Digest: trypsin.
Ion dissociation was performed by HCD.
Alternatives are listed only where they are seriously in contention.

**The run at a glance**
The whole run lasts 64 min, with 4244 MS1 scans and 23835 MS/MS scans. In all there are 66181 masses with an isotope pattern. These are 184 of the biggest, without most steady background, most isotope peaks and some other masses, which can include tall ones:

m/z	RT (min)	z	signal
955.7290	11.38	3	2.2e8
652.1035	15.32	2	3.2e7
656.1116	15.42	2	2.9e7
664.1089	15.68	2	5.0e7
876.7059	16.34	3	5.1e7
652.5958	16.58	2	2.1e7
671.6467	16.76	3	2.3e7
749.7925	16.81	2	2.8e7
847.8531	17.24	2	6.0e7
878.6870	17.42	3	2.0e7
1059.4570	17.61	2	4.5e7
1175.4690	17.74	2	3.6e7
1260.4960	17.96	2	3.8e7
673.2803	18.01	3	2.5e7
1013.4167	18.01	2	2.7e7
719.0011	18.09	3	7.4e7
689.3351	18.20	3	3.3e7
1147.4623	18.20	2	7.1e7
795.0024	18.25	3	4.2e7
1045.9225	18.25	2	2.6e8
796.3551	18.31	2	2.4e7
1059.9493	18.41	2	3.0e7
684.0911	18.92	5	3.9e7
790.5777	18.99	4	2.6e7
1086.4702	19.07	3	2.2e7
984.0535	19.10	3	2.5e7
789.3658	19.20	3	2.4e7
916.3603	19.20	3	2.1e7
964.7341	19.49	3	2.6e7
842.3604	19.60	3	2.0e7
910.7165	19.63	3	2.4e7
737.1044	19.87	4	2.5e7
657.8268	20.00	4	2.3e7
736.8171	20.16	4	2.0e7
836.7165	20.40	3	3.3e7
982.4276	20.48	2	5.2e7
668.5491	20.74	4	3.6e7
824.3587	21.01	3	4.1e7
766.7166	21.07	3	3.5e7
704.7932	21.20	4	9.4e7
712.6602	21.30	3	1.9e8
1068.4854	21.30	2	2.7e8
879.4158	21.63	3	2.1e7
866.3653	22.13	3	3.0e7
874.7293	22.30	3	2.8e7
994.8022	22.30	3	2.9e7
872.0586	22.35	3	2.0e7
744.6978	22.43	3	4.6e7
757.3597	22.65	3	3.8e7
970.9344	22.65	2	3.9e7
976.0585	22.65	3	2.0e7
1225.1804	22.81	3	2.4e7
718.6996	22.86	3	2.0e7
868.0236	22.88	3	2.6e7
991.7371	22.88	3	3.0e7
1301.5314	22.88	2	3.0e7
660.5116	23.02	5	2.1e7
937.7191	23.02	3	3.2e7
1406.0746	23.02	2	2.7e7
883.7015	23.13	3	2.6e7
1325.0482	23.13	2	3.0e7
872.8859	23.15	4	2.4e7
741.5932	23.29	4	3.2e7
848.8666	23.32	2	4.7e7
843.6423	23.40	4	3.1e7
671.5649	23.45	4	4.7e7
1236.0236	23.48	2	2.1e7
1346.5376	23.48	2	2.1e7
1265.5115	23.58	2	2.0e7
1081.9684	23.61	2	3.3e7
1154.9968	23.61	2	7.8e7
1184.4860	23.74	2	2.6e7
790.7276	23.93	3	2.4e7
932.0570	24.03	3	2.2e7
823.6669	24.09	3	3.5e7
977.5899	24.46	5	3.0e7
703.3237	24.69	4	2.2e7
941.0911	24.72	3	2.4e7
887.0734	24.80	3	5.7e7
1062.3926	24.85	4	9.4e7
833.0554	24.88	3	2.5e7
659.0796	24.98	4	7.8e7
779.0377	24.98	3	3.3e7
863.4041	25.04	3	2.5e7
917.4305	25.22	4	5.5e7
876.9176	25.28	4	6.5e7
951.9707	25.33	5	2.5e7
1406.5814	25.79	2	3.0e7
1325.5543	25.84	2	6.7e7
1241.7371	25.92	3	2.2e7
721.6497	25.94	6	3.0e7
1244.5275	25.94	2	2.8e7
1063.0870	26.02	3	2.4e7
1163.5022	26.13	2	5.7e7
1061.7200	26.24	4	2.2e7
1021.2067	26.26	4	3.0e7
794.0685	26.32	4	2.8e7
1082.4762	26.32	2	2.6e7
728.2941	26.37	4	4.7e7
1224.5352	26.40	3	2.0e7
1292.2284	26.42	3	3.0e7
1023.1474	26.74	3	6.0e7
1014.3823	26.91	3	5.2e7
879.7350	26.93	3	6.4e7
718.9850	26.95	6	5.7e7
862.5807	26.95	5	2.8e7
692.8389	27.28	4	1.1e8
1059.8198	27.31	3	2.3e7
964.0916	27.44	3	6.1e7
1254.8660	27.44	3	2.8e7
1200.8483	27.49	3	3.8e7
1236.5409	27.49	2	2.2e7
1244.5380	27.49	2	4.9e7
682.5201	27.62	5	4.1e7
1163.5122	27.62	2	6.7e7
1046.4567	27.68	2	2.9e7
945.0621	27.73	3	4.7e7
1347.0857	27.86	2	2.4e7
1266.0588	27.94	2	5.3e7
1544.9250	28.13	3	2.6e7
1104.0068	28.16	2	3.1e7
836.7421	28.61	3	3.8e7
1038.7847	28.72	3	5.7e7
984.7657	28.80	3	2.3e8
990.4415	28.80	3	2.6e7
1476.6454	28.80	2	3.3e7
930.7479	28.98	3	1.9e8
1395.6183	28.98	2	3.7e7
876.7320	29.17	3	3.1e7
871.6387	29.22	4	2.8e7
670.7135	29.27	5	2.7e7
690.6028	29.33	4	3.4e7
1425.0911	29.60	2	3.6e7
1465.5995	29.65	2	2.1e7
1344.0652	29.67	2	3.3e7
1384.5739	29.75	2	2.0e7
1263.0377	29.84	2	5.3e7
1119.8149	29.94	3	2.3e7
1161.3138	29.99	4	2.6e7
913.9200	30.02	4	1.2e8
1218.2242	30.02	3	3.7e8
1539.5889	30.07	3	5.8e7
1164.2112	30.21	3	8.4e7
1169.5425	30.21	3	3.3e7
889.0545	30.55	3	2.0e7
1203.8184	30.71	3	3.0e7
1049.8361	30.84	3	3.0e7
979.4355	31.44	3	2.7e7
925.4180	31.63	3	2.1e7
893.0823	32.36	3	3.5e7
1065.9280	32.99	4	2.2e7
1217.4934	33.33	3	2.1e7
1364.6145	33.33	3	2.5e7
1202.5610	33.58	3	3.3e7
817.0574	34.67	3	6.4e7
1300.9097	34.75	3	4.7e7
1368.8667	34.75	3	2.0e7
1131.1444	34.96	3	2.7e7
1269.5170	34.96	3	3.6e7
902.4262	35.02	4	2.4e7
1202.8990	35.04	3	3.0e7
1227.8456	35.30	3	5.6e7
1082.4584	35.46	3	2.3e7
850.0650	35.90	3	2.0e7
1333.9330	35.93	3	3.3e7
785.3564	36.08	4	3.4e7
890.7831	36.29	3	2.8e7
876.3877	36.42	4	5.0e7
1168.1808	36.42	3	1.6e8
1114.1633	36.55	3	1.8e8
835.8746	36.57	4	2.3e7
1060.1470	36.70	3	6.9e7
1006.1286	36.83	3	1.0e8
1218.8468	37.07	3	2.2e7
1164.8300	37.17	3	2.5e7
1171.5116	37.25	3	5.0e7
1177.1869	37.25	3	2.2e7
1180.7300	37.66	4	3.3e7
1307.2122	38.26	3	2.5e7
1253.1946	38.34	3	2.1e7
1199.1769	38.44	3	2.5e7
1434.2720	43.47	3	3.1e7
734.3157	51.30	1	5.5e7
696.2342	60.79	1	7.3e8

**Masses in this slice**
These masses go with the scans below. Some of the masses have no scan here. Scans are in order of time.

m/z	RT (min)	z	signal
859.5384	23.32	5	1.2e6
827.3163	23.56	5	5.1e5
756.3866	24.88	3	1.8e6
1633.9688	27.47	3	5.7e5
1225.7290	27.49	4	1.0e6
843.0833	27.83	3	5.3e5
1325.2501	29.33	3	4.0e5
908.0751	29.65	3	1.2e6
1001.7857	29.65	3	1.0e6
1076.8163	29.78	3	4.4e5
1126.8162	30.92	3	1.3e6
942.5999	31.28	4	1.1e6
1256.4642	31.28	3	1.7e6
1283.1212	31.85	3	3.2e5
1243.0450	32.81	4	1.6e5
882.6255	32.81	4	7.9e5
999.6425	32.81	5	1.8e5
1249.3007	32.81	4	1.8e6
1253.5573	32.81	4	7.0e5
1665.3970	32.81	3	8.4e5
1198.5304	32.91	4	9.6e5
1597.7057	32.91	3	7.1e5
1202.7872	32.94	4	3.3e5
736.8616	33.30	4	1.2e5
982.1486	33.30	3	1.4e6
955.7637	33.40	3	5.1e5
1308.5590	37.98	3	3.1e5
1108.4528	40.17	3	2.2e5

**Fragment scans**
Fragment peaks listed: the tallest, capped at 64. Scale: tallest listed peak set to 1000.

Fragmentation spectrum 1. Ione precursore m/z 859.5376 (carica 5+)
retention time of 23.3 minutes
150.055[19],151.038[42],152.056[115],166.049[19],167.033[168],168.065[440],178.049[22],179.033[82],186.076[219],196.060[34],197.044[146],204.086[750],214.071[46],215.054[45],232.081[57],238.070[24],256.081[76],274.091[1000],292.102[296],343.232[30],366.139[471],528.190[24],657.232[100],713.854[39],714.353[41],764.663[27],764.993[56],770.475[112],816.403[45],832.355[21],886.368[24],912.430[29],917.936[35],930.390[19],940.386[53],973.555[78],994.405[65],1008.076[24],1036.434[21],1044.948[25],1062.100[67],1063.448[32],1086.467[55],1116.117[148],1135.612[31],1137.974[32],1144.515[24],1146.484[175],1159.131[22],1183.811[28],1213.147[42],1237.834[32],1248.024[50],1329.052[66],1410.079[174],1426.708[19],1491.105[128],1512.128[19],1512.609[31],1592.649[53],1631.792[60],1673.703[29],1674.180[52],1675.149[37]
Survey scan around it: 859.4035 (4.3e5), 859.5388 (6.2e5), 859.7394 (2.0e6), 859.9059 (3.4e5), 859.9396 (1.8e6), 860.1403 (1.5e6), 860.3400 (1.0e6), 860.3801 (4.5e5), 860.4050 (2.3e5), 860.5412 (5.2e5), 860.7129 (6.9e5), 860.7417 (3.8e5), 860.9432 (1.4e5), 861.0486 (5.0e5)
Peak labels: no assignments
Candidate peptides: unassigned

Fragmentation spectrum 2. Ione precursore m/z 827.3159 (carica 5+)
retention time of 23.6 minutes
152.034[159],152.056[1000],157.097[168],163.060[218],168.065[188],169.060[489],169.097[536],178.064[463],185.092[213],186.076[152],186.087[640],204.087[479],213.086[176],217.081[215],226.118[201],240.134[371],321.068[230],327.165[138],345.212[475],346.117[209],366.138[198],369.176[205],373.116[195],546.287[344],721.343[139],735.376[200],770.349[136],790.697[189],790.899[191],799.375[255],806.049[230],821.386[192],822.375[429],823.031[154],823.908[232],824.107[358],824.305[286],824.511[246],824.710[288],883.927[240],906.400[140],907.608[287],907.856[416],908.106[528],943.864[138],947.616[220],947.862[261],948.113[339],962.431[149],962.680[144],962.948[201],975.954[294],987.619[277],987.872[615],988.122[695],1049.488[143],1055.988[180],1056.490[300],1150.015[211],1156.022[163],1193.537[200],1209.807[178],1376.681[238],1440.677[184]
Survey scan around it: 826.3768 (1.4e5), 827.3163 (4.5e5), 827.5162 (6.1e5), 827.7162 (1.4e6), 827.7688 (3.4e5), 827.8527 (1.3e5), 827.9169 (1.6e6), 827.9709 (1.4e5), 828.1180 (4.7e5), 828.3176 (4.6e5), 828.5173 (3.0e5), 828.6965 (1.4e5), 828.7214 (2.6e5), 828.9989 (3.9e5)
Peak labels:
345.212,y3+ +PTK
1209.807,y30+++
186.087,b2+ +GQ
346.117,b3+ +C[+57.0215]
169.060,b2-NH3+
823.908,precursor-NH3^5
824.107,precursor-NH3^5 isotope
824.305,precursor-NH3^5 2nd isotope
824.511,precursor-NH3^5 3rd isotope
Candidate peptides:
#1 GQC[+57.0215]C[+57.0215]PDC[+57.0215]TSVHC[+57.0215]HPDC[+57.0215]LTC[+57.0215]SQSPDHC[+57.0215]DLC[+57.0215]QDPTK [60%]
#2 none of these [40%]

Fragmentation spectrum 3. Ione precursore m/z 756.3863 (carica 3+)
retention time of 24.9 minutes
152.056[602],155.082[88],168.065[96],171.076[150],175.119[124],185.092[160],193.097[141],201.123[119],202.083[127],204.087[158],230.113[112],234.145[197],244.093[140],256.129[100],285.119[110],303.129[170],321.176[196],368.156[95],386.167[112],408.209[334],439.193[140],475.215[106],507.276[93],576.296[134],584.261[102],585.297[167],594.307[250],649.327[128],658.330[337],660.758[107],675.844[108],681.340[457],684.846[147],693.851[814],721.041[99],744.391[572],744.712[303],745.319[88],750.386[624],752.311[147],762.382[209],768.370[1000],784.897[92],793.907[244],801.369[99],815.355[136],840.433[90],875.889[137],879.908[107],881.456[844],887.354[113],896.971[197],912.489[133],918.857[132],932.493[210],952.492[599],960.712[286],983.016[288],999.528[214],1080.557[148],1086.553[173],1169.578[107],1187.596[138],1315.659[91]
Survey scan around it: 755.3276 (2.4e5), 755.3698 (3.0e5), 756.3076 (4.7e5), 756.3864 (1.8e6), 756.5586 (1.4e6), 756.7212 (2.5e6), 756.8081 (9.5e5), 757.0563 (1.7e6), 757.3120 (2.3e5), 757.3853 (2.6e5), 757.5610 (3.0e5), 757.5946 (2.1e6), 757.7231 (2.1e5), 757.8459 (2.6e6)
Peak labels:
234.145,y2+ +SK
321.176,y3+ +S
408.209,y4+ +S
507.276,y5+ +V
594.307,y6+ +S
681.340,y7+ +S
768.370,y8+ +S
881.456,y9+ +L
952.492,y10+ +A
1080.557,y11+ +Q
762.382,y16++
840.433,y17++ +R
896.971,y18++ +L
932.493,y19++ +A
983.016,y20++ +T
202.083,b3+ +SGG
303.129,b4+ +T
475.215,b6+ +TA
744.391,b8+ +LR
999.528,b11+ +PSA
1086.553,b12+ +S
1187.596,b13+ +T
1315.659,b14+ +Q
658.330,b14++
693.851,b15++ +A
750.386,b16++ +L
793.907,b17++ +S
576.296,y6-H2O+
285.119,b4-H2O+
386.167,b5-H2O+
1169.578,b13-H2O+
585.297,b13-H2O++
649.327,b14-H2O++
684.846,b15-H2O++
784.897,b17-H2O++
185.092,int(PS)
201.123,int(LS)
230.113,int(TQ)
256.129,int(PSA)
Candidate peptides:
#1 SGGTTALRPSASTQALSSSVSSSK [99%]

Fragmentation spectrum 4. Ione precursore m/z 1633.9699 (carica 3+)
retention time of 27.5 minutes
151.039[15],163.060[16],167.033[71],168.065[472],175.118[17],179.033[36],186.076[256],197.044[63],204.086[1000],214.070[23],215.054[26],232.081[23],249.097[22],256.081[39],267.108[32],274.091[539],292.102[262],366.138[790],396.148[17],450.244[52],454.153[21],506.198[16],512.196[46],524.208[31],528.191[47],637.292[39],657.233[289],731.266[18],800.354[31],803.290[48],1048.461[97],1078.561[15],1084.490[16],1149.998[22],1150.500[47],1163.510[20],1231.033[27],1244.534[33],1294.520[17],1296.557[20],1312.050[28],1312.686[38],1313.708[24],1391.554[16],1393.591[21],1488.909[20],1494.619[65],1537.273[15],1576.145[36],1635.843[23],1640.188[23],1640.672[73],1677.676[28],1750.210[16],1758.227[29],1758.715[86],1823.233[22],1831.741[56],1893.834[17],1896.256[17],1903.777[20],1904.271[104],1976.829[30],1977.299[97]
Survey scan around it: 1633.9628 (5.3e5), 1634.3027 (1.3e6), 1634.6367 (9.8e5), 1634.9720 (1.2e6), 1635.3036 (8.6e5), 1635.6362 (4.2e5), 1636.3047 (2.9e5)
Peak labels:
175.118,y1+ +R
450.244,y3+ +FQ
267.108,b2+ +EH
396.148,b3+ +E
524.208,b5+ +GA
637.292,b6+ +I
800.354,b7+ +Y
249.097,b2-H2O+
506.198,b5-H2O+
168.065,HexNAc-2H2O oxonium
186.076,HexNAc-H2O oxonium
204.086,HexNAc oxonium
274.091,NeuAc-H2O oxonium
292.102,NeuAc oxonium
366.138,HexHexNAc oxonium
512.196,HexHexNAcFuc oxonium
528.191,Hex2HexNAc oxonium
657.233,HexHexNAcNeuAc oxonium
1048.461,Y1++
1149.998,Y2++
1231.033,Y3++
1312.050,Y4++
1150.500,Y2++ isotope
Candidate peptides:
#1 EHEGAIYPDN[+3007.0580]TTDFQR [90%]

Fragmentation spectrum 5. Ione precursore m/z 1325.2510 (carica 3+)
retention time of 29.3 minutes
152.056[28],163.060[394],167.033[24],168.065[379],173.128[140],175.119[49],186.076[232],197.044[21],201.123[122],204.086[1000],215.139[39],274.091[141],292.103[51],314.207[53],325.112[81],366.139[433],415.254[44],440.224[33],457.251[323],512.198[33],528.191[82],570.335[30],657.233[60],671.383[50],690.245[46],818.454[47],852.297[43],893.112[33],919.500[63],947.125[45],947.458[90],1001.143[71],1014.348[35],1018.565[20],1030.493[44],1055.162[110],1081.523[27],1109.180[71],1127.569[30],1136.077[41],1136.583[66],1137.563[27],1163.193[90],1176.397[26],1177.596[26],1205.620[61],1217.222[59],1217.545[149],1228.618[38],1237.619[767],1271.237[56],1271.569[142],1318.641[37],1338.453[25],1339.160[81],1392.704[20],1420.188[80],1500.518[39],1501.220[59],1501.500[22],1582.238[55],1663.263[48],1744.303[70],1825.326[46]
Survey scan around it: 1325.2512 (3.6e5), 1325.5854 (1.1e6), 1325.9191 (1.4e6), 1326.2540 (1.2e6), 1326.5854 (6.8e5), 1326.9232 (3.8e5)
Peak labels:
175.119,y1+ +R
457.251,y4+ +PAN
570.335,y5+ +I
671.383,y6+ +T
818.454,y7+ +F
919.500,y8+ +T
1018.565,y9+ +V
201.123,b2+ +TV
314.207,b3+ +L
415.254,b4+ +T
440.224,y4-NH3+
173.128,a2+
168.065,HexNAc-2H2O oxonium
186.076,HexNAc-H2O oxonium
204.086,HexNAc oxonium
366.139,HexHexNAc oxonium
528.191,Hex2HexNAc oxonium
893.112,Y2+++
947.125,Y3+++
1001.143,Y4+++
1055.162,Y5+++
1136.077,Y0++
1237.619,Y1++
1339.160,Y2++
1420.188,Y3++
1501.220,Y4++
1582.238,Y5++
215.139,int(LT)
947.458,Y3+++ isotope
1136.583,Y0++ isotope
Candidate peptides:
#1 TVLTPATNHM[+15.9949]GNVTFTIPANR with an N-glycan of about 1703 Da, composition not settled [90%]

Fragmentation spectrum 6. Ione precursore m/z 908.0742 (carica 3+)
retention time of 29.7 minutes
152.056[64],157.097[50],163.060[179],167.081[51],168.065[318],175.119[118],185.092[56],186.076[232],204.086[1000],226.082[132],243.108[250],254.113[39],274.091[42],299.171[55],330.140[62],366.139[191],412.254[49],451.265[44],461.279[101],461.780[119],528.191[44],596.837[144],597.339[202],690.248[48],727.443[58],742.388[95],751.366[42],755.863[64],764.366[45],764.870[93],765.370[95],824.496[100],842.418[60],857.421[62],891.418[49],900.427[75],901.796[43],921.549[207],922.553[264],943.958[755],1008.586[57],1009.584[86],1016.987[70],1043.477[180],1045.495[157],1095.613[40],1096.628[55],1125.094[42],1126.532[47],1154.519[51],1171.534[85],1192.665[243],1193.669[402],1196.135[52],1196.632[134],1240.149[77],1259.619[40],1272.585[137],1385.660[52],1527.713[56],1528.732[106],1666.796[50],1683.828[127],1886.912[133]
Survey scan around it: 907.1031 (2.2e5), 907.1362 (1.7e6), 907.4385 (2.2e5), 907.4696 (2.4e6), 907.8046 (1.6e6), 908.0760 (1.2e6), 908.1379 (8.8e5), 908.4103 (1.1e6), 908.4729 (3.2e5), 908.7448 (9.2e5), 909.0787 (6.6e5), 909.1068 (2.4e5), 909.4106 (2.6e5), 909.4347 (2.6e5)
Peak labels:
175.119,y1+ +R
451.265,y3+ +YL
742.388,y5+ +QY
857.421,y6+ +D
1043.477,y8+ +GE
1171.534,y9+ +Q
1272.585,y10+ +T
1385.660,y11+ +L
299.171,b3+ +LAN
412.254,b4+ +L
1154.519,y9-NH3+
168.065,HexNAc-2H2O oxonium
186.076,HexNAc-H2O oxonium
204.086,HexNAc oxonium
366.139,HexHexNAc oxonium
528.191,Hex2HexNAc oxonium
842.418,Y0++
943.958,Y1++
1016.987,Y1+Fuc++
1045.495,Y2++
1126.532,Y3++
1683.828,Y0+
1886.912,Y1+
Candidate peptides:
#1 LAN[+1038.3751]LTQGEDQYYLR [90%]

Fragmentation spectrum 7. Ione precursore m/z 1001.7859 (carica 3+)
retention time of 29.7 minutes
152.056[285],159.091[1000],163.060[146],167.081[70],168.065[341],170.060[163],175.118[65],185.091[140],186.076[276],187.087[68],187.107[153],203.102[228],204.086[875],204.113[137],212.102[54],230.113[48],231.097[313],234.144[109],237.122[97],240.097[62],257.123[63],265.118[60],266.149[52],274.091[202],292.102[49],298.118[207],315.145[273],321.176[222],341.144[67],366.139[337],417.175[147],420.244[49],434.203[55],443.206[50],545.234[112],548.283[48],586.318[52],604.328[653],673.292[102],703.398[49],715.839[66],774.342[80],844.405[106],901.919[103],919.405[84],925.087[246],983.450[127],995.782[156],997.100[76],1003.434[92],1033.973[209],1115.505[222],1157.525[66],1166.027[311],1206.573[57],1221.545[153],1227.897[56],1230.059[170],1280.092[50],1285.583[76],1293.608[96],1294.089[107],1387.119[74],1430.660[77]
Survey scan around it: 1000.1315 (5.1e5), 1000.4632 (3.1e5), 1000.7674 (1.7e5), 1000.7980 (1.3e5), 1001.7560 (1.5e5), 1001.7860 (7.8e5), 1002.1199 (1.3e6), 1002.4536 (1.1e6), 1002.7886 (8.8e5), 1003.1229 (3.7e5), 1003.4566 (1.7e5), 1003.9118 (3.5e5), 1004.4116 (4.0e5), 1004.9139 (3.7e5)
Peak labels:
234.144,y2+ +SK
321.176,y3+ +S
420.244,y4+ +V
604.328,y6+ +PS
703.398,y7+ +V
1206.573,y12+
1293.608,y13+ +S
1430.660,y14+ +H
715.839,y14++
844.405,y17++ +SGI
901.919,y18++ +D
983.450,y19++ +Y
1033.973,y20++ +T
1115.505,y21++ +Y
1166.027,y22++ +T
1230.059,y23++ +Q
1294.089,y24++ +Q
1387.119,y25++ +W
925.087,y25+++
231.097,b2+ +TE
417.175,b3+ +W
545.234,b4+ +Q
673.292,b5+ +Q
774.342,b6+ +T
586.318,y6-H2O+
1157.525,y22-NH3++
1221.545,y23-NH3++
1285.583,y24-NH3++
203.102,a2+
995.782,precursor-H2O+++
167.081,int(PS-H2O)
185.091,int(PS)
187.107,int(SV)
212.102,int(QT-H2O)
230.113,int(QT)
237.122,int(TY-CO)
257.123,int(QQ)
265.118,int(TY)
315.145,int(WQ)
443.206,int(WQQ)
159.091,imm W
Candidate peptides:
#1 TEWQQTYTYDSGIHSGANTC[+57.0215]VPSVSSK [99%]

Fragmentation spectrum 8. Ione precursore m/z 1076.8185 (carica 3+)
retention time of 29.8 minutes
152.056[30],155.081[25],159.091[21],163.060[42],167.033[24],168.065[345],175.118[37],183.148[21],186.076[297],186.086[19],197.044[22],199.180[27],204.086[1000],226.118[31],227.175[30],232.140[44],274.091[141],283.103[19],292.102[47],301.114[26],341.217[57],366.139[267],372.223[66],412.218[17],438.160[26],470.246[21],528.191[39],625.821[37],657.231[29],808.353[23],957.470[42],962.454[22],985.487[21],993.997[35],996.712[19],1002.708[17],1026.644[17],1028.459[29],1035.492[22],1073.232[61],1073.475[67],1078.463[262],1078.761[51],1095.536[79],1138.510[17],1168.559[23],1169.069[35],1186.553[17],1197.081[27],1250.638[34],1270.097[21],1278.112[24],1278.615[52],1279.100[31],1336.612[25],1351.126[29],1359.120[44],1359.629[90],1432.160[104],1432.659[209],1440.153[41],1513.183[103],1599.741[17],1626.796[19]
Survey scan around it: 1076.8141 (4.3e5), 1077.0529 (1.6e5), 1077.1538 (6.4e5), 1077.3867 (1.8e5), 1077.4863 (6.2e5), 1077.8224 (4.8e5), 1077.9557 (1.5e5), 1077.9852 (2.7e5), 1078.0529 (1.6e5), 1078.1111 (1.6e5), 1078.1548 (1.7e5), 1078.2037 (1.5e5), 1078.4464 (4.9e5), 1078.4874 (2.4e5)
Peak labels:
175.118,y1+ +R
470.246,y4+ +TGH
957.470,y9+
1186.553,y11+ +ND
227.175,b2+ +IL
199.180,a2+
168.065,HexNAc-2H2O oxonium
186.076,HexNAc-H2O oxonium
204.086,HexNAc oxonium
366.139,HexHexNAc oxonium
528.191,Hex2HexNAc oxonium
993.997,Y0++
1095.536,Y1++
1168.559,Y1+Fuc++
1197.081,Y2++
1270.097,Y2+Fuc++
1278.112,Y3++
1359.120,Y4++
1440.153,Y5++
1169.069,Y1+Fuc++ isotope
1278.615,Y3++ isotope
1359.629,Y4++ isotope
Candidate peptides:
#1 ILLTC[+57.0215]SLNDSATEVTGHR carrying about 1241 Da of N-glycan of unsettled composition [90%]

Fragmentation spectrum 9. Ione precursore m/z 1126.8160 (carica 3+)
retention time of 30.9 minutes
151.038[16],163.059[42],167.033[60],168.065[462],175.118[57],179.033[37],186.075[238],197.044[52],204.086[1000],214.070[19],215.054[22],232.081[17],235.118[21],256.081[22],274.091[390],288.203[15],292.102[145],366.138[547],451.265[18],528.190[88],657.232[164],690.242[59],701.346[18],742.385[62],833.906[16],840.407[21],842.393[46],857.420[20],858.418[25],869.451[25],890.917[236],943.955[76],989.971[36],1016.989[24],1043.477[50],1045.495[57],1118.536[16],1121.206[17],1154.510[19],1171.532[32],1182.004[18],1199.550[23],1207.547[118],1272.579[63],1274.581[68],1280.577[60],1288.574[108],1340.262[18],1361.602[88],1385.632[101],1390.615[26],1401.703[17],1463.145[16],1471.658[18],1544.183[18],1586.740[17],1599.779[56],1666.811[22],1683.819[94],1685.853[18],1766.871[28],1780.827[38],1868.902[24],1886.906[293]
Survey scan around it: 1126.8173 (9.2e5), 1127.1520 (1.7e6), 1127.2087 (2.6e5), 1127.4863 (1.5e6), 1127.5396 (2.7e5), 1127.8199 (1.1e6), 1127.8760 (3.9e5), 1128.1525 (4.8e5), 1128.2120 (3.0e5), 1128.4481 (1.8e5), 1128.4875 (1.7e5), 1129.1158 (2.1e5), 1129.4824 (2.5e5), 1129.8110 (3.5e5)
Peak labels:
175.118,y1+ +R
288.203,y2+ +L
451.265,y3+ +Y
742.385,y5+ +QY
857.420,y6+ +D
1043.477,y8+ +GE
1171.532,y9+ +Q
1272.579,y10+ +T
1154.510,y9-NH3+
168.065,HexNAc-2H2O oxonium
186.075,HexNAc-H2O oxonium
204.086,HexNAc oxonium
274.091,NeuAc-H2O oxonium
292.102,NeuAc oxonium
366.138,HexHexNAc oxonium
528.190,Hex2HexNAc oxonium
657.232,HexHexNAcNeuAc oxonium
943.955,Y1++
1016.989,Y1+Fuc++
1045.495,Y2++
1118.536,Y2+Fuc++
1207.547,Y4++
1288.574,Y5++
1683.819,Y0+
1886.906,Y1+
Candidate peptides:
#1 LAN[+1694.6027]LTQGEDQYYLR [90%]

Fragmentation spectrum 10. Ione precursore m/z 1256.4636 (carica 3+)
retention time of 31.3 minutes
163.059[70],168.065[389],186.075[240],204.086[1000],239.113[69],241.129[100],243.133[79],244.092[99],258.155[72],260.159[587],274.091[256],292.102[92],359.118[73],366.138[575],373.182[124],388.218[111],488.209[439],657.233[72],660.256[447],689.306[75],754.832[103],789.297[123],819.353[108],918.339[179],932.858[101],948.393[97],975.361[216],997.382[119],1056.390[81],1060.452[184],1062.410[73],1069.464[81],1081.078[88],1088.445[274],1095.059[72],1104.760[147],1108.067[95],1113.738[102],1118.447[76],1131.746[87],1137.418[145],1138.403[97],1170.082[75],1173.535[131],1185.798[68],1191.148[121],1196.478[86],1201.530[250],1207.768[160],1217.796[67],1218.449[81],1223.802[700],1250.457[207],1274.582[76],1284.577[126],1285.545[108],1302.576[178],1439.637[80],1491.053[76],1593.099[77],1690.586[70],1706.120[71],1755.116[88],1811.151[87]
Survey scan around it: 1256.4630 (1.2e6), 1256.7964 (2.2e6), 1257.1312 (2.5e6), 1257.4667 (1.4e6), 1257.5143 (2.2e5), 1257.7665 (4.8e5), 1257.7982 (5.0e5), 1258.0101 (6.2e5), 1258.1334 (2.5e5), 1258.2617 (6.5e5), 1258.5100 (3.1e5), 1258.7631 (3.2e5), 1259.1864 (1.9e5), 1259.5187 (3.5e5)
Peak labels:
260.159,y2+ +LQ
388.218,y4+ +GA
689.306,y7+ +ADD
258.155,b2+ +TR
373.182,b3+ +D
488.209,b4+ +D
660.256,b6+ +GD
789.297,b7+ +E
918.339,b8+ +E
975.361,b9+ +G
1088.445,b10+ +L
1201.530,b11+ +L
1302.576,b12+ +T
1439.637,b13+ +H
932.858,b16++ +S[+79.9663]EE
997.382,b17++ +E
1118.447,b19++ +LE
1690.586,b28++
1811.151,b31++ +GAL
243.133,y2-NH3+
241.129,b2-NH3+
1284.577,b12-H2O+
1285.545,b12-NH3+
754.832,b14-H3PO4++
819.353,b15-H3PO4++
948.393,b17-H3PO4++
1069.464,b19-H3PO4++
1491.053,b25-H3PO4++
1060.452,a10+
1173.535,a11+
1274.582,a12+
1223.802,precursor-H3PO4+++
1250.457,precursor-H2O+++
239.113,int(TH)
244.092,int(QD)
359.118,int(ADDG)
Candidate peptides:
#1 TRDDGDEEGLLTHS[+79.9663]EEELEHS[+79.9663]QDT[+79.9663]DADDGALQ [99%]

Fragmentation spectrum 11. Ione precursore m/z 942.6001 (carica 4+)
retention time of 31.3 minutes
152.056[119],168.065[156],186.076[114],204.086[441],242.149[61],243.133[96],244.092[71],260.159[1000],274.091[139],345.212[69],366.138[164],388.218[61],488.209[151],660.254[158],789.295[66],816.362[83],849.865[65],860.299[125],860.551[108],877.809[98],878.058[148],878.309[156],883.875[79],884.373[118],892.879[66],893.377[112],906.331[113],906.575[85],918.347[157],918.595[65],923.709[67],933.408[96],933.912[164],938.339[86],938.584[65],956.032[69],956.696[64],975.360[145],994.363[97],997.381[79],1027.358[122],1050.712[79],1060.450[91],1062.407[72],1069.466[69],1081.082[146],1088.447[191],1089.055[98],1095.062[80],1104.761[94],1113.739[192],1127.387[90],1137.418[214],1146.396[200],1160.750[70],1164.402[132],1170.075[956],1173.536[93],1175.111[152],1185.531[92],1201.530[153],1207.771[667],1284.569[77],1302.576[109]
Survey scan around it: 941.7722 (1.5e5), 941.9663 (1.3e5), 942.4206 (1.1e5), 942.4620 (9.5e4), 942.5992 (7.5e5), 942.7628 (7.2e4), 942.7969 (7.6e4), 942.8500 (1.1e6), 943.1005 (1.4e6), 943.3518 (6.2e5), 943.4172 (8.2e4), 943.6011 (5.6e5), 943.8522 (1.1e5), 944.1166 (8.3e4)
Same neutral mass as scan 10, in a different charge state and at about the same time. The peaks in common include that scan's b8+, b9+, b10+, b11+, b12+, b17++, y2+ and y4+.
Peak labels:
260.159,y2+ +LQ
388.218,y4+ +GA
878.309,y30++++
488.209,b4+
660.254,b6+ +GD
789.295,b7+ +E
918.347,b8+ +E
975.360,b9+ +G
1088.447,b10+ +L
1201.530,b11+ +L
1302.576,b12+ +T
997.381,b17++
1050.712,b26+++
1089.055,b27+++ +D
1127.387,b28+++ +D
1146.396,b29+++ +G
1170.075,b30+++ +A
1207.771,b31+++ +L
242.149,y2-H2O+
243.133,y2-NH3+
1284.569,b12-H2O+
883.875,b16-H3PO4++
1069.466,b19-H3PO4++
1060.450,a10+
1173.536,a11+
938.339,precursor-NH3++++
244.092,int(QD)
884.373,b16-H3PO4++ isotope
938.584,precursor-NH3++++ isotope
Candidate peptides:
#1 TRDDGDEEGLLTHS[+79.9663]EEELEHS[+79.9663]QDT[+79.9663]DADDGALQ [90%]

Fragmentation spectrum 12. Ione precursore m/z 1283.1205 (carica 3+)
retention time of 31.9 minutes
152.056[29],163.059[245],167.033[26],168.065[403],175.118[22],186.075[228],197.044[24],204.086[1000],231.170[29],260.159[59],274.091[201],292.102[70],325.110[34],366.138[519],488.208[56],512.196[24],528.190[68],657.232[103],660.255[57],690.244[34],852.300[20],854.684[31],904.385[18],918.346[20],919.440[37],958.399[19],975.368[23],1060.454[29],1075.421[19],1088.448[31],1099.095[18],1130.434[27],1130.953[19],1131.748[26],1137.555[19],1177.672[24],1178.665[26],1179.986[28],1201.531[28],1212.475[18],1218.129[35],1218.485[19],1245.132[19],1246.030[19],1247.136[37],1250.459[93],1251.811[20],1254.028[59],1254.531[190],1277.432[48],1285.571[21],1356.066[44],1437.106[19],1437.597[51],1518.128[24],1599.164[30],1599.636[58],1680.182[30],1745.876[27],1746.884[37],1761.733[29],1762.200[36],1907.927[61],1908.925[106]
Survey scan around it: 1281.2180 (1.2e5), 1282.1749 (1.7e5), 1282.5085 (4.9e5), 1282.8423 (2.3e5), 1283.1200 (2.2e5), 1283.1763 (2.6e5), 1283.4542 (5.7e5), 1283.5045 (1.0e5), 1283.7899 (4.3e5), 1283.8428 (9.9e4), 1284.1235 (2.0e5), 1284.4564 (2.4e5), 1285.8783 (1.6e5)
Peak labels:
260.159,y2+ +LQ
488.208,b4+
660.255,b6+ +GD
918.346,b8+ +EE
975.368,b9+ +G
1088.448,b10+ +L
1201.531,b11+ +L
1060.454,a10+
1250.459,precursor-H3PO4+++
1277.432,precursor-NH3+++
Candidate peptides:
#1 TRDDGDEEGLLT[+79.9663]HS[+79.9663]EEELEHS[+79.9663]QDT[+79.9663]DADDGALQ [45%]
#2 none of these [55%]

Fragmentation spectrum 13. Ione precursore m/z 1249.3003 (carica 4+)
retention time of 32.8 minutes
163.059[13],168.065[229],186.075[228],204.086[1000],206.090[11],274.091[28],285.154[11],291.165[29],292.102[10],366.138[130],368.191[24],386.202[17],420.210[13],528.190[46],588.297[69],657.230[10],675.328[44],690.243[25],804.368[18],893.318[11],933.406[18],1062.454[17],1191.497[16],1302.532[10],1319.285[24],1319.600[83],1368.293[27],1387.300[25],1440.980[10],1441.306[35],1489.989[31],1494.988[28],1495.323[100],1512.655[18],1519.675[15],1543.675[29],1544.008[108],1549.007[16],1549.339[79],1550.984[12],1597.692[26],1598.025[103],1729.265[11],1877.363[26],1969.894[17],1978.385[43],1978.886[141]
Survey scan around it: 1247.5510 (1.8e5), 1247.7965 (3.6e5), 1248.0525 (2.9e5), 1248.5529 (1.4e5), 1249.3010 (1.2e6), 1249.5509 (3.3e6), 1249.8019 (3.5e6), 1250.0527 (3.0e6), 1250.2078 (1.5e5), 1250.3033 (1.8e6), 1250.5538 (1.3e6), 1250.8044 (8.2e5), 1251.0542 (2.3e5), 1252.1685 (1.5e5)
Peak labels:
291.165,y3+ +GSK
420.210,y4+ +E
588.297,y6+ +PA
675.328,y7+ +S
804.368,y8+ +E
933.406,y9+ +E
1062.454,y10+ +E
1191.497,y11+ +E
1519.675,y14+ +TVQ
285.154,b3+ +LGN
386.202,b4+ +T
1302.532,y12-NH3+
368.191,b4-H2O+
168.065,HexNAc-2H2O oxonium
186.075,HexNAc-H2O oxonium
204.086,HexNAc oxonium
366.138,HexHexNAc oxonium
528.190,Hex2HexNAc oxonium
1440.980,Y3+++
1494.988,Y4+++
1549.007,Y5+++
1978.385,Y1++
1441.306,Y3+++ isotope
1495.323,Y4+++ isotope
1549.339,Y5+++ isotope
1978.886,Y1++ isotope
Candidate peptides:
#1 LGNTISSLFGGGTTPDAKENGTDTVQEEEESPAEGSK carrying about 1241 Da of N-glycan of unsettled composition [90%]

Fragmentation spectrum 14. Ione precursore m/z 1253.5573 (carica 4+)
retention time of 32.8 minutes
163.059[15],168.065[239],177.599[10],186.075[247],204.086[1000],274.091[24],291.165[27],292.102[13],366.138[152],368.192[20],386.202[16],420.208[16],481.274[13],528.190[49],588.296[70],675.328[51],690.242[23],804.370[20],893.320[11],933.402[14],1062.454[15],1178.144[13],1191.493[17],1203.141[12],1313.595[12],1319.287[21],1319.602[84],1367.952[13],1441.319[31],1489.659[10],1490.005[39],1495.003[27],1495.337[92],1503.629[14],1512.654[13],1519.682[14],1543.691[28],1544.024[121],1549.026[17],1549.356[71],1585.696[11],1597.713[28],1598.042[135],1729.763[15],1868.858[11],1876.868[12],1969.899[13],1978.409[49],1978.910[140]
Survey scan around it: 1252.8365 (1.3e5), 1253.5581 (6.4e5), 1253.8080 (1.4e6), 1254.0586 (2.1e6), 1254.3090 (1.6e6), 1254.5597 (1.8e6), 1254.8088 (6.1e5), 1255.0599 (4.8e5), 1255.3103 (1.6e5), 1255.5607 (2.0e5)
Peak labels:
291.165,y3+ +GSK
420.208,y4+ +E
588.296,y6+ +PA
675.328,y7+ +S
804.370,y8+ +E
1062.454,y10+ +EE
1191.493,y11+ +E
1519.682,y14+ +TVQ
386.202,b4+
368.192,b4-H2O+
481.274,b5-H2O+
168.065,HexNAc-2H2O oxonium
186.075,HexNAc-H2O oxonium
204.086,HexNAc oxonium
366.138,HexHexNAc oxonium
528.190,Hex2HexNAc oxonium
1495.003,Y4+++
1549.026,Y5+++
1876.868,Y0++
1978.409,Y1++
1495.337,Y4+++ isotope
1549.356,Y5+++ isotope
1978.910,Y1++ isotope
Candidate peptides:
#1 LGNTISSLFGGGTTPDAKENGTDTVQEEEESPAEGSK, glycosylated (about 1257 Da of glycan, composition uncertain), taking the precursor as the M+1 isotope peak [90%]

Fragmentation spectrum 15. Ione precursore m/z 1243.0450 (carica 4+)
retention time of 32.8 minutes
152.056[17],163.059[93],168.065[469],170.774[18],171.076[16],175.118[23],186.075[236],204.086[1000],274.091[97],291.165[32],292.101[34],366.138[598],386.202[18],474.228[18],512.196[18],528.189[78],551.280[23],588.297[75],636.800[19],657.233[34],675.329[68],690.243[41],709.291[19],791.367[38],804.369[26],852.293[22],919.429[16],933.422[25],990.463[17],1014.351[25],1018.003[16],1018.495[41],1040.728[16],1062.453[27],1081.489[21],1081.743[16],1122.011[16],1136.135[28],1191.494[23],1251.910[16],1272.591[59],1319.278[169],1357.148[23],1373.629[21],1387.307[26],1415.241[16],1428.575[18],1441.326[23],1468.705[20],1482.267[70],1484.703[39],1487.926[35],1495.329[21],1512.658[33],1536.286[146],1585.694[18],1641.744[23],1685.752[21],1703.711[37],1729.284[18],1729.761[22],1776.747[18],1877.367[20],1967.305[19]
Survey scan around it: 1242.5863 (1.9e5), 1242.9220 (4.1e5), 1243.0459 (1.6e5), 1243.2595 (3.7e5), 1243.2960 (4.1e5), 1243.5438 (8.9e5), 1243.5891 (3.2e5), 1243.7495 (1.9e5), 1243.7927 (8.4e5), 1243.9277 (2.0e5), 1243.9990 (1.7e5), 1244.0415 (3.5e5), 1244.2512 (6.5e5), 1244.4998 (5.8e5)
Peak labels: no assignments
Candidate peptides: unknown

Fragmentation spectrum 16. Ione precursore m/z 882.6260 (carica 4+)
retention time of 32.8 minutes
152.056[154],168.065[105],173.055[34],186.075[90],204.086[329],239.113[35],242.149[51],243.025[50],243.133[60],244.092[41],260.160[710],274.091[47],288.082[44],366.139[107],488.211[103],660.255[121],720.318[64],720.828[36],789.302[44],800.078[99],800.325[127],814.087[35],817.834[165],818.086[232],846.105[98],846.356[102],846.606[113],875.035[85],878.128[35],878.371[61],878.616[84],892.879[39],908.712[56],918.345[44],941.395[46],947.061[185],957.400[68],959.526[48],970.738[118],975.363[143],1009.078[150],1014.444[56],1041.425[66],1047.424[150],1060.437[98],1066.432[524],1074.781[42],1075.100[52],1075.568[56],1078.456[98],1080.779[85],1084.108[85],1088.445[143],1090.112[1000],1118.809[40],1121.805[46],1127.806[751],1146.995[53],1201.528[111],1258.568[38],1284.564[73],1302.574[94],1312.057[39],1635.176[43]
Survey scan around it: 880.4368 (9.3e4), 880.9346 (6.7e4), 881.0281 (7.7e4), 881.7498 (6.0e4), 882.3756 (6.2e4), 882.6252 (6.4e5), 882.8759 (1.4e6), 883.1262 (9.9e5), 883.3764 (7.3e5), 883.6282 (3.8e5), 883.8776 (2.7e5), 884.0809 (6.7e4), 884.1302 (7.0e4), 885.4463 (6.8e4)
Against scan 10, this peptide measures about 239.89 Da lighter. The peaks in common include that scan's b6+, b7+, b8+, b9+, b10+, b11+, b12+ and y2+.
Peak labels:
260.160,y2+ +LQ
488.211,b4+
660.255,b6+ +GD
789.302,b7+ +E
918.345,b8+ +E
975.363,b9+ +G
1088.445,b10+ +L
1201.528,b11+ +L
1302.574,b12+ +T
720.318,b13++ +H
892.879,b16++ +SEE
957.400,b17++ +E
1078.456,b19++ +LE
1146.995,b20++ +H
1312.057,b23++ +SQD
875.035,b23+++
908.712,b24+++ +T
947.061,b25+++ +D
970.738,b26+++ +A
1009.078,b27+++ +D
1047.424,b28+++ +D
1066.432,b29+++ +G
1090.112,b30+++ +A
1127.806,b31+++ +L
242.149,y2-H2O+
243.133,y2-NH3+
1284.564,b12-H2O+
878.128,precursor-H2O++++
878.371,precursor-NH3++++
173.055,int(DG)
239.113,int(TH)
244.092,int(QD)
288.082,int(DDG)
878.616,precursor-NH3++++ isotope
Candidate peptides:
#1 TRDDGDEEGLLTHSEEELEHSQDTDADDGALQ [99%]

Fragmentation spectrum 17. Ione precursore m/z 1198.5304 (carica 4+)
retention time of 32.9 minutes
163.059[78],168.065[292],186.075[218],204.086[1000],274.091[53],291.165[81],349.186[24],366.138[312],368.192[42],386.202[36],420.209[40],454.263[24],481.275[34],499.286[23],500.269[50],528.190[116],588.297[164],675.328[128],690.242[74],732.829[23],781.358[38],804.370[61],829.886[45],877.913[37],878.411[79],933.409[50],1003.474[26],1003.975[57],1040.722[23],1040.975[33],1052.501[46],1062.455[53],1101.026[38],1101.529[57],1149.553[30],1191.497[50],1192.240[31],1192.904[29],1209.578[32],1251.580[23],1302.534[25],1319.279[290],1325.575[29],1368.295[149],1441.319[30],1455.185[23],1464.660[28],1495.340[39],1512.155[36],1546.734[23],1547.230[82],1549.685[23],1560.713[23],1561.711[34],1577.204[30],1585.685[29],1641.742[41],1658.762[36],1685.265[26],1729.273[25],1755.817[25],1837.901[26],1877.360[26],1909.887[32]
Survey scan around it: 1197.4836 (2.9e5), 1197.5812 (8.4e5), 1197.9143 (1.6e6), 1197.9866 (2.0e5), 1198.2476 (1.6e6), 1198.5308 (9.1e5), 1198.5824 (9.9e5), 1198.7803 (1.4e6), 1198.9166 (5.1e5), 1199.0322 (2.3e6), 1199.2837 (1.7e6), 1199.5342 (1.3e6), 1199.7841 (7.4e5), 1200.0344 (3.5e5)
Peak labels:
291.165,y3+ +GSK
420.209,y4+ +E
588.297,y6+ +PA
675.328,y7+ +S
804.370,y8+ +E
933.409,y9+ +E
1062.455,y10+ +E
1191.497,y11+ +E
386.202,b4+
499.286,b5+ +I
1302.534,y12-NH3+
368.192,b4-H2O+
481.275,b5-H2O+
168.065,HexNAc-2H2O oxonium
186.075,HexNAc-H2O oxonium
204.086,HexNAc oxonium
366.138,HexHexNAc oxonium
528.190,Hex2HexNAc oxonium
1251.580,Y0+++
1319.279,Y1+++
Candidate peptides:
#1 LGNTISSLFGGGTTPDAKENGTDTVQEEEESPAEGSK, glycosylated (about 1038 Da of glycan, composition uncertain) [90%]

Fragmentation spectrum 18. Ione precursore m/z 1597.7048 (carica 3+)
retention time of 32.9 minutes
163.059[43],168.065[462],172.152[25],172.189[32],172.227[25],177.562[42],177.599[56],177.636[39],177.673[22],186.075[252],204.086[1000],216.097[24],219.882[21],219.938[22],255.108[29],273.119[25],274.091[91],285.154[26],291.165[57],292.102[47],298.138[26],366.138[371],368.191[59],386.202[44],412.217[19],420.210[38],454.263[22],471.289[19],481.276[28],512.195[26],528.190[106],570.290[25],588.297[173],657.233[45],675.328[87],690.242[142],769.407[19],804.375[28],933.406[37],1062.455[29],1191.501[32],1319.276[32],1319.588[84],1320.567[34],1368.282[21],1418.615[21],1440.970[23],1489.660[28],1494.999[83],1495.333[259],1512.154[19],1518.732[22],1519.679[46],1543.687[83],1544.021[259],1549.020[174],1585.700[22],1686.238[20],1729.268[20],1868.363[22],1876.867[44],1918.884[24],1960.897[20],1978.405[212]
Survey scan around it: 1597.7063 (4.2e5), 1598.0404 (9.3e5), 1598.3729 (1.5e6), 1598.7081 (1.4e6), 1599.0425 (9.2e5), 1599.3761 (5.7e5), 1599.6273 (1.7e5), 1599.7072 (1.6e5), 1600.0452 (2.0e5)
Peak labels:
291.165,y3+ +GSK
420.210,y4+ +E
588.297,y6+ +PA
675.328,y7+ +S
804.375,y8+ +E
933.406,y9+ +E
1062.455,y10+ +E
1191.501,y11+ +E
1418.615,y13+ +VQ
1519.679,y14+ +T
285.154,b3+ +LGN
386.202,b4+ +T
1518.732,b16+
570.290,y6-H2O+
368.191,b4-H2O+
481.276,b5-H2O+
769.407,b8-NH3+
168.065,HexNAc-2H2O oxonium
186.075,HexNAc-H2O oxonium
204.086,HexNAc oxonium
366.138,HexHexNAc oxonium
512.195,HexHexNAcFuc oxonium
528.190,Hex2HexNAc oxonium
1319.276,Y1+++
1440.970,Y3+++
1494.999,Y4+++
1549.020,Y5+++
1876.867,Y0++
1978.405,Y1++
216.097,int(NT)
255.108,int(GNT-H2O)
273.119,int(GNT)
298.138,int(PAE)
412.217,int(PDAK)
1495.333,Y4+++ isotope
Candidate peptides:
#1 LGNTISSLFGGGTTPDAKENGTDTVQEEEESPAEGSK plus an N-glycan near 1038 Da; its composition is open [90%]

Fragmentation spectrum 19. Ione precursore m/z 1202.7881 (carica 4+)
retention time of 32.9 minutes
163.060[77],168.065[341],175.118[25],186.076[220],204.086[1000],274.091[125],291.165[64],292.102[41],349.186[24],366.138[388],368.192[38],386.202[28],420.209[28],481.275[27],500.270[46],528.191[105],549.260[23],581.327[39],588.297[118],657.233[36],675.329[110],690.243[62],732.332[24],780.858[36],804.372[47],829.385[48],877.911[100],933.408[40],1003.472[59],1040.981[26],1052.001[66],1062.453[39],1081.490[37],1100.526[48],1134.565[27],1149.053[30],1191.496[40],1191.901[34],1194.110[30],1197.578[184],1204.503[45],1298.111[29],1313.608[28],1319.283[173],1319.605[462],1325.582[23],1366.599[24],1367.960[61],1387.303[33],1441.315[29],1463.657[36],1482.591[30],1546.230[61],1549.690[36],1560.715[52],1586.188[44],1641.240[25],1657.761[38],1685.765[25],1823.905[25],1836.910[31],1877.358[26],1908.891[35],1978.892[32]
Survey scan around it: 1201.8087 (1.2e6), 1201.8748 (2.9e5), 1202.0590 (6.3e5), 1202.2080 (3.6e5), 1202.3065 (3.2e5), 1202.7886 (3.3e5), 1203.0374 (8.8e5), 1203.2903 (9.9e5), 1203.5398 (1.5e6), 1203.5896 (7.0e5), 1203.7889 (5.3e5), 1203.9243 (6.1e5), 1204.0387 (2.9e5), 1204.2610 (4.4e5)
Peak labels: no assignments
Candidate peptides: none found

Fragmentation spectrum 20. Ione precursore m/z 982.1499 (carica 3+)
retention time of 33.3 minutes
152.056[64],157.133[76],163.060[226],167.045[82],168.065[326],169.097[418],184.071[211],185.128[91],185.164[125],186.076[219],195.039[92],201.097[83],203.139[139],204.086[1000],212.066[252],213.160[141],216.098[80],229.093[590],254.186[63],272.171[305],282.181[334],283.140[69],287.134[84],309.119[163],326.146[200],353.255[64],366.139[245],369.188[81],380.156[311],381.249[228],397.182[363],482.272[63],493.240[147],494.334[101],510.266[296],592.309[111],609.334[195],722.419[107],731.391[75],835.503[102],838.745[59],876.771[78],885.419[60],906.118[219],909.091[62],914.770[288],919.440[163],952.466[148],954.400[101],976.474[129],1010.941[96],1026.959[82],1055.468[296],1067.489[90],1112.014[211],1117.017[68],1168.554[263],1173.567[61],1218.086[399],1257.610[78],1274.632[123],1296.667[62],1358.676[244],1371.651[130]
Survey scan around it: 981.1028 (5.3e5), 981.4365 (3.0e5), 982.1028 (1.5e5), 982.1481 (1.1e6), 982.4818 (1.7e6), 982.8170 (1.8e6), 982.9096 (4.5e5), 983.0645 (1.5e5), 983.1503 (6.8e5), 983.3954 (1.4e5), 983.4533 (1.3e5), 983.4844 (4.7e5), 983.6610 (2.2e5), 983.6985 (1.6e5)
Peak labels:
203.139,y2+ +LA
1026.959,y19++
1055.468,y20++ +G
1112.014,y21++ +I
1168.554,y22++ +I
1218.086,y23++ +V
1274.632,y24++ +I
1358.676,y26++ +PA
906.118,y26+++
229.093,b2+ +NN
326.146,b3+ +P
397.182,b4+ +A
510.266,b5+ +I
609.334,b6+ +V
722.419,b7+ +I
835.503,b8+ +I
1371.651,b26++
185.128,y2-H2O+
212.066,b2-NH3+
309.119,b3-NH3+
380.156,b4-NH3+
493.240,b5-NH3+
592.309,b6-NH3+
201.097,a2+
369.188,a4+
482.272,a5+
976.474,precursor-NH3+++
169.097,int(PA)
185.164,int(IV-CO)
213.160,int(IV)
216.098,int(SQ)
282.181,int(PAI)
283.140,int(NPA)
287.134,int(ASQ)
381.249,int(PAIV)
494.334,int(PAIVI)
Candidate peptides:
#1 NNPAIVIIGNNGQIHYDHQNDGASQALA [90%]

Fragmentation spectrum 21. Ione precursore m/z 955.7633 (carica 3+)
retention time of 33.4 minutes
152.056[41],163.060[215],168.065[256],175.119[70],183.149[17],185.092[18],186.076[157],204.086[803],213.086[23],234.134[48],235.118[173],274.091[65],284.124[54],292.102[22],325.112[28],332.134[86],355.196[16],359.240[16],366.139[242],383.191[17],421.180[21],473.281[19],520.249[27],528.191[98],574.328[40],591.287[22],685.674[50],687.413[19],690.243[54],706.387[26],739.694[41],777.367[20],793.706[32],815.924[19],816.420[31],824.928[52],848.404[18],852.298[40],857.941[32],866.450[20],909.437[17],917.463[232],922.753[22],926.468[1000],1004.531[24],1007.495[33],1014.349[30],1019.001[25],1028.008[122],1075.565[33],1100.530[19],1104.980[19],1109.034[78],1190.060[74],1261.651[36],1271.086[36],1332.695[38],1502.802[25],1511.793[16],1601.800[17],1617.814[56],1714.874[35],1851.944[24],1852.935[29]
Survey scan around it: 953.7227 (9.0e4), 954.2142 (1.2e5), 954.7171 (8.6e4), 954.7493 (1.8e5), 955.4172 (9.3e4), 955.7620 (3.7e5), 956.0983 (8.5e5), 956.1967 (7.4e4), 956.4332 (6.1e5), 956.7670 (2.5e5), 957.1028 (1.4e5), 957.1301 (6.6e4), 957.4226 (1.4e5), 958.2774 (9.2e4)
Peak labels:
175.119,y1+ +R
359.240,y3+ +AI
473.281,y4+ +N
574.328,y5+ +T
687.413,y6+ +L
1511.793,y14+
235.118,b2+ +HP
421.180,b4+ +DA
520.249,b5+ +V
591.287,b6+ +A
777.367,b7+ +W
848.404,b8+ +A
332.134,b3-H2O+
168.065,HexNAc-2H2O oxonium
186.076,HexNAc-H2O oxonium
204.086,HexNAc oxonium
366.139,HexHexNAc oxonium
528.191,Hex2HexNAc oxonium
685.674,Y2+++
739.694,Y3+++
793.706,Y4+++
824.928,Y0++
926.468,Y1++
1028.008,Y2++
1109.034,Y3++
1190.060,Y4++
1271.086,Y5++
1851.944,Y1+
185.092,int(PD-CO)
213.086,int(PD)
284.124,int(PDA)
383.191,int(PDAV)
1852.935,Y1+ isotope
Candidate peptides:
#1 HPDAVAWANLTNAIR, glycosylated (about 1216 Da of glycan, composition uncertain) [90%]

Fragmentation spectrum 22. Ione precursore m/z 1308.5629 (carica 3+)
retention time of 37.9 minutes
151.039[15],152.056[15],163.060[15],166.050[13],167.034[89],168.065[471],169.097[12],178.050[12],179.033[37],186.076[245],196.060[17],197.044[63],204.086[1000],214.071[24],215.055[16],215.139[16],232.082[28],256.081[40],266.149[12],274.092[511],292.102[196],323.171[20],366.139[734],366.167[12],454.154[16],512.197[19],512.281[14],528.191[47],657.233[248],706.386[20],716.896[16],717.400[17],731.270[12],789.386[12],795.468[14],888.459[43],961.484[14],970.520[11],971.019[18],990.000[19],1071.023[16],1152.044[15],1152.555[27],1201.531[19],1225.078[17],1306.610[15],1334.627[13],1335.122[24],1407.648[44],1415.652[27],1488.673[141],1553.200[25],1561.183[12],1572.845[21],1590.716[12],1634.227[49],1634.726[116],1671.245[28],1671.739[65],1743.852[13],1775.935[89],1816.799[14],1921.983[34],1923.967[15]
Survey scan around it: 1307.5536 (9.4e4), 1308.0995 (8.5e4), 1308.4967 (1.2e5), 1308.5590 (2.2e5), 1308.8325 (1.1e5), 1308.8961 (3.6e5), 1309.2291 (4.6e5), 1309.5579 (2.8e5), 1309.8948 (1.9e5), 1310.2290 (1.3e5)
Peak labels: no assignments
Candidate peptides: not identified

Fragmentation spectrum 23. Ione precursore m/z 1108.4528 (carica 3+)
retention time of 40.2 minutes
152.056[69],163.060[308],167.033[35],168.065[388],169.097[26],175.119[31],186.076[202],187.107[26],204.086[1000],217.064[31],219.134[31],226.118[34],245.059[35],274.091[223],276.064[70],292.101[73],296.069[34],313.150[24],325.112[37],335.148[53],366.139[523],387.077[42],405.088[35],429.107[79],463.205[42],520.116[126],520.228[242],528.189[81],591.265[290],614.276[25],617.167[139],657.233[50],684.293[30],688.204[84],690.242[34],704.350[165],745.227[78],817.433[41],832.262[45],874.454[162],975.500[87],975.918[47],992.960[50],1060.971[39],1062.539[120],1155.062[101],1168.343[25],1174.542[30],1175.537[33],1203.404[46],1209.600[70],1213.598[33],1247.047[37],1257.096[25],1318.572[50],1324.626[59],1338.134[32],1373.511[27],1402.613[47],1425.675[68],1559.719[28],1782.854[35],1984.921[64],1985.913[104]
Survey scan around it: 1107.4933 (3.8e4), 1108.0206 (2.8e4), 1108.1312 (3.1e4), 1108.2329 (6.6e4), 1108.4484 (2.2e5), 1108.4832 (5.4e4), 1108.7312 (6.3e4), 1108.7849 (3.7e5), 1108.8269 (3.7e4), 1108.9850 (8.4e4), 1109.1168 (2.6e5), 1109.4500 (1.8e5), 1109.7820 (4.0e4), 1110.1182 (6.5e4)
Peak labels:
175.119,y1+ +R
335.148,y2+ +C[+57.0215]
463.205,y3+ +Q
520.228,y4+ +G
591.265,y5+ +A
704.350,y6+ +I
817.433,y7+ +L
874.454,y8+ +G
975.500,y9+ +T
1062.539,y10+ +S
1209.600,y11+ +F
1324.626,y12+ +D
1425.675,y13+ +T
975.918,y17++
1060.971,y19++ +GI
1318.572,y24++
1402.613,y26++ +PA
245.059,b2+ +C[+39.9949]T
405.088,b3+ +C[+57.0215]
520.116,b4+ +D
617.167,b5+ +P
688.204,b6+ +A
745.227,b7+ +G
832.262,b8+ +S
1203.404,b11+ +QNE
1373.511,b13+ +GI
387.077,b3-H2O+
217.064,a2+
226.118,int(PAG)
313.150,int(PAGS)
Candidate peptides:
#1 C[+39.9949]TC[+57.0215]DPAGSQNEGIC[+57.0215]DSYTDFSTGLIAGQC[+57.0215]R [75%]
#2 none of these [25%]

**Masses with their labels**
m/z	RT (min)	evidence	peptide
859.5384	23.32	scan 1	not assigned
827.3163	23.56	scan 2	GQC[+57.0215]C[+57.0215]PDC[+57.0215]TSVHC[+57.0215]HPDC[+57.0215]LTC[+57.0215]SQSPDHC[+57.0215]DLC[+57.0215]QDPTK (uncertain)
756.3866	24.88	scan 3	SGGTTALRPSASTQALSSSVSSSK
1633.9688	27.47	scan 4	EHEGAIYPDN[+3007.0580]TTDFQR
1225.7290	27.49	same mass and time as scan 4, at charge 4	EHEGAIYPDN[+3007.0580]TTDFQR
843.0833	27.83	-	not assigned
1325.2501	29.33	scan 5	TVLTPATNHM[+15.9949]GNVTFTIPANR carrying about 1703 Da of N-glycan of unsettled composition
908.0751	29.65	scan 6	LAN[+1038.3751]LTQGEDQYYLR
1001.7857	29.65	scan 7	TEWQQTYTYDSGIHSGANTC[+57.0215]VPSVSSK
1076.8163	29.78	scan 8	ILLTC[+57.0215]SLNDSATEVTGHR plus an N-glycan near 1241 Da; its composition is open
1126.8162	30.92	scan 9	LAN[+1694.6027]LTQGEDQYYLR
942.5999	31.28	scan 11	TRDDGDEEGLLTHS[+79.9663]EEELEHS[+79.9663]QDT[+79.9663]DADDGALQ
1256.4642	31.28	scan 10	TRDDGDEEGLLTHS[+79.9663]EEELEHS[+79.9663]QDT[+79.9663]DADDGALQ
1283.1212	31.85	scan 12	TRDDGDEEGLLT[+79.9663]HS[+79.9663]EEELEHS[+79.9663]QDT[+79.9663]DADDGALQ (only a guess)
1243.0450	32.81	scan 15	not assigned
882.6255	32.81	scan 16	TRDDGDEEGLLTHSEEELEHSQDTDADDGALQ
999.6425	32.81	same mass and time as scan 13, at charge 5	LGNTISSLFGGGTTPDAKENGTDTVQEEEESPAEGSK with an N-glycan of about 1241 Da, composition not settled
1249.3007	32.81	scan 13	LGNTISSLFGGGTTPDAKENGTDTVQEEEESPAEGSK carrying about 1241 Da of N-glycan of unsettled composition
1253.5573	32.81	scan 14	LGNTISSLFGGGTTPDAKENGTDTVQEEEESPAEGSK, glycosylated (about 1257 Da of glycan, composition uncertain), taking the precursor as the M+1 isotope peak
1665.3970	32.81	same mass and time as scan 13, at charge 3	LGNTISSLFGGGTTPDAKENGTDTVQEEEESPAEGSK with an N-glycan of about 1241 Da, composition not settled
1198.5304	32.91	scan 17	LGNTISSLFGGGTTPDAKENGTDTVQEEEESPAEGSK, glycosylated (about 1038 Da of glycan, composition uncertain)
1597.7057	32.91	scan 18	LGNTISSLFGGGTTPDAKENGTDTVQEEEESPAEGSK, glycosylated (about 1038 Da of glycan, composition uncertain)
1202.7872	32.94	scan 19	not assigned
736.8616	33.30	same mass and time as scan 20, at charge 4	NNPAIVIIGNNGQIHYDHQNDGASQALA
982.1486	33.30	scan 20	NNPAIVIIGNNGQIHYDHQNDGASQALA
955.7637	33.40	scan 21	HPDAVAWANLTNAIR plus an N-glycan near 1216 Da; its composition is open
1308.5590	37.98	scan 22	not assigned
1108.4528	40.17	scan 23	C[+39.9949]TC[+57.0215]DPAGSQNEGIC[+57.0215]DSYTDFSTGLIAGQC[+57.0215]R (uncertain)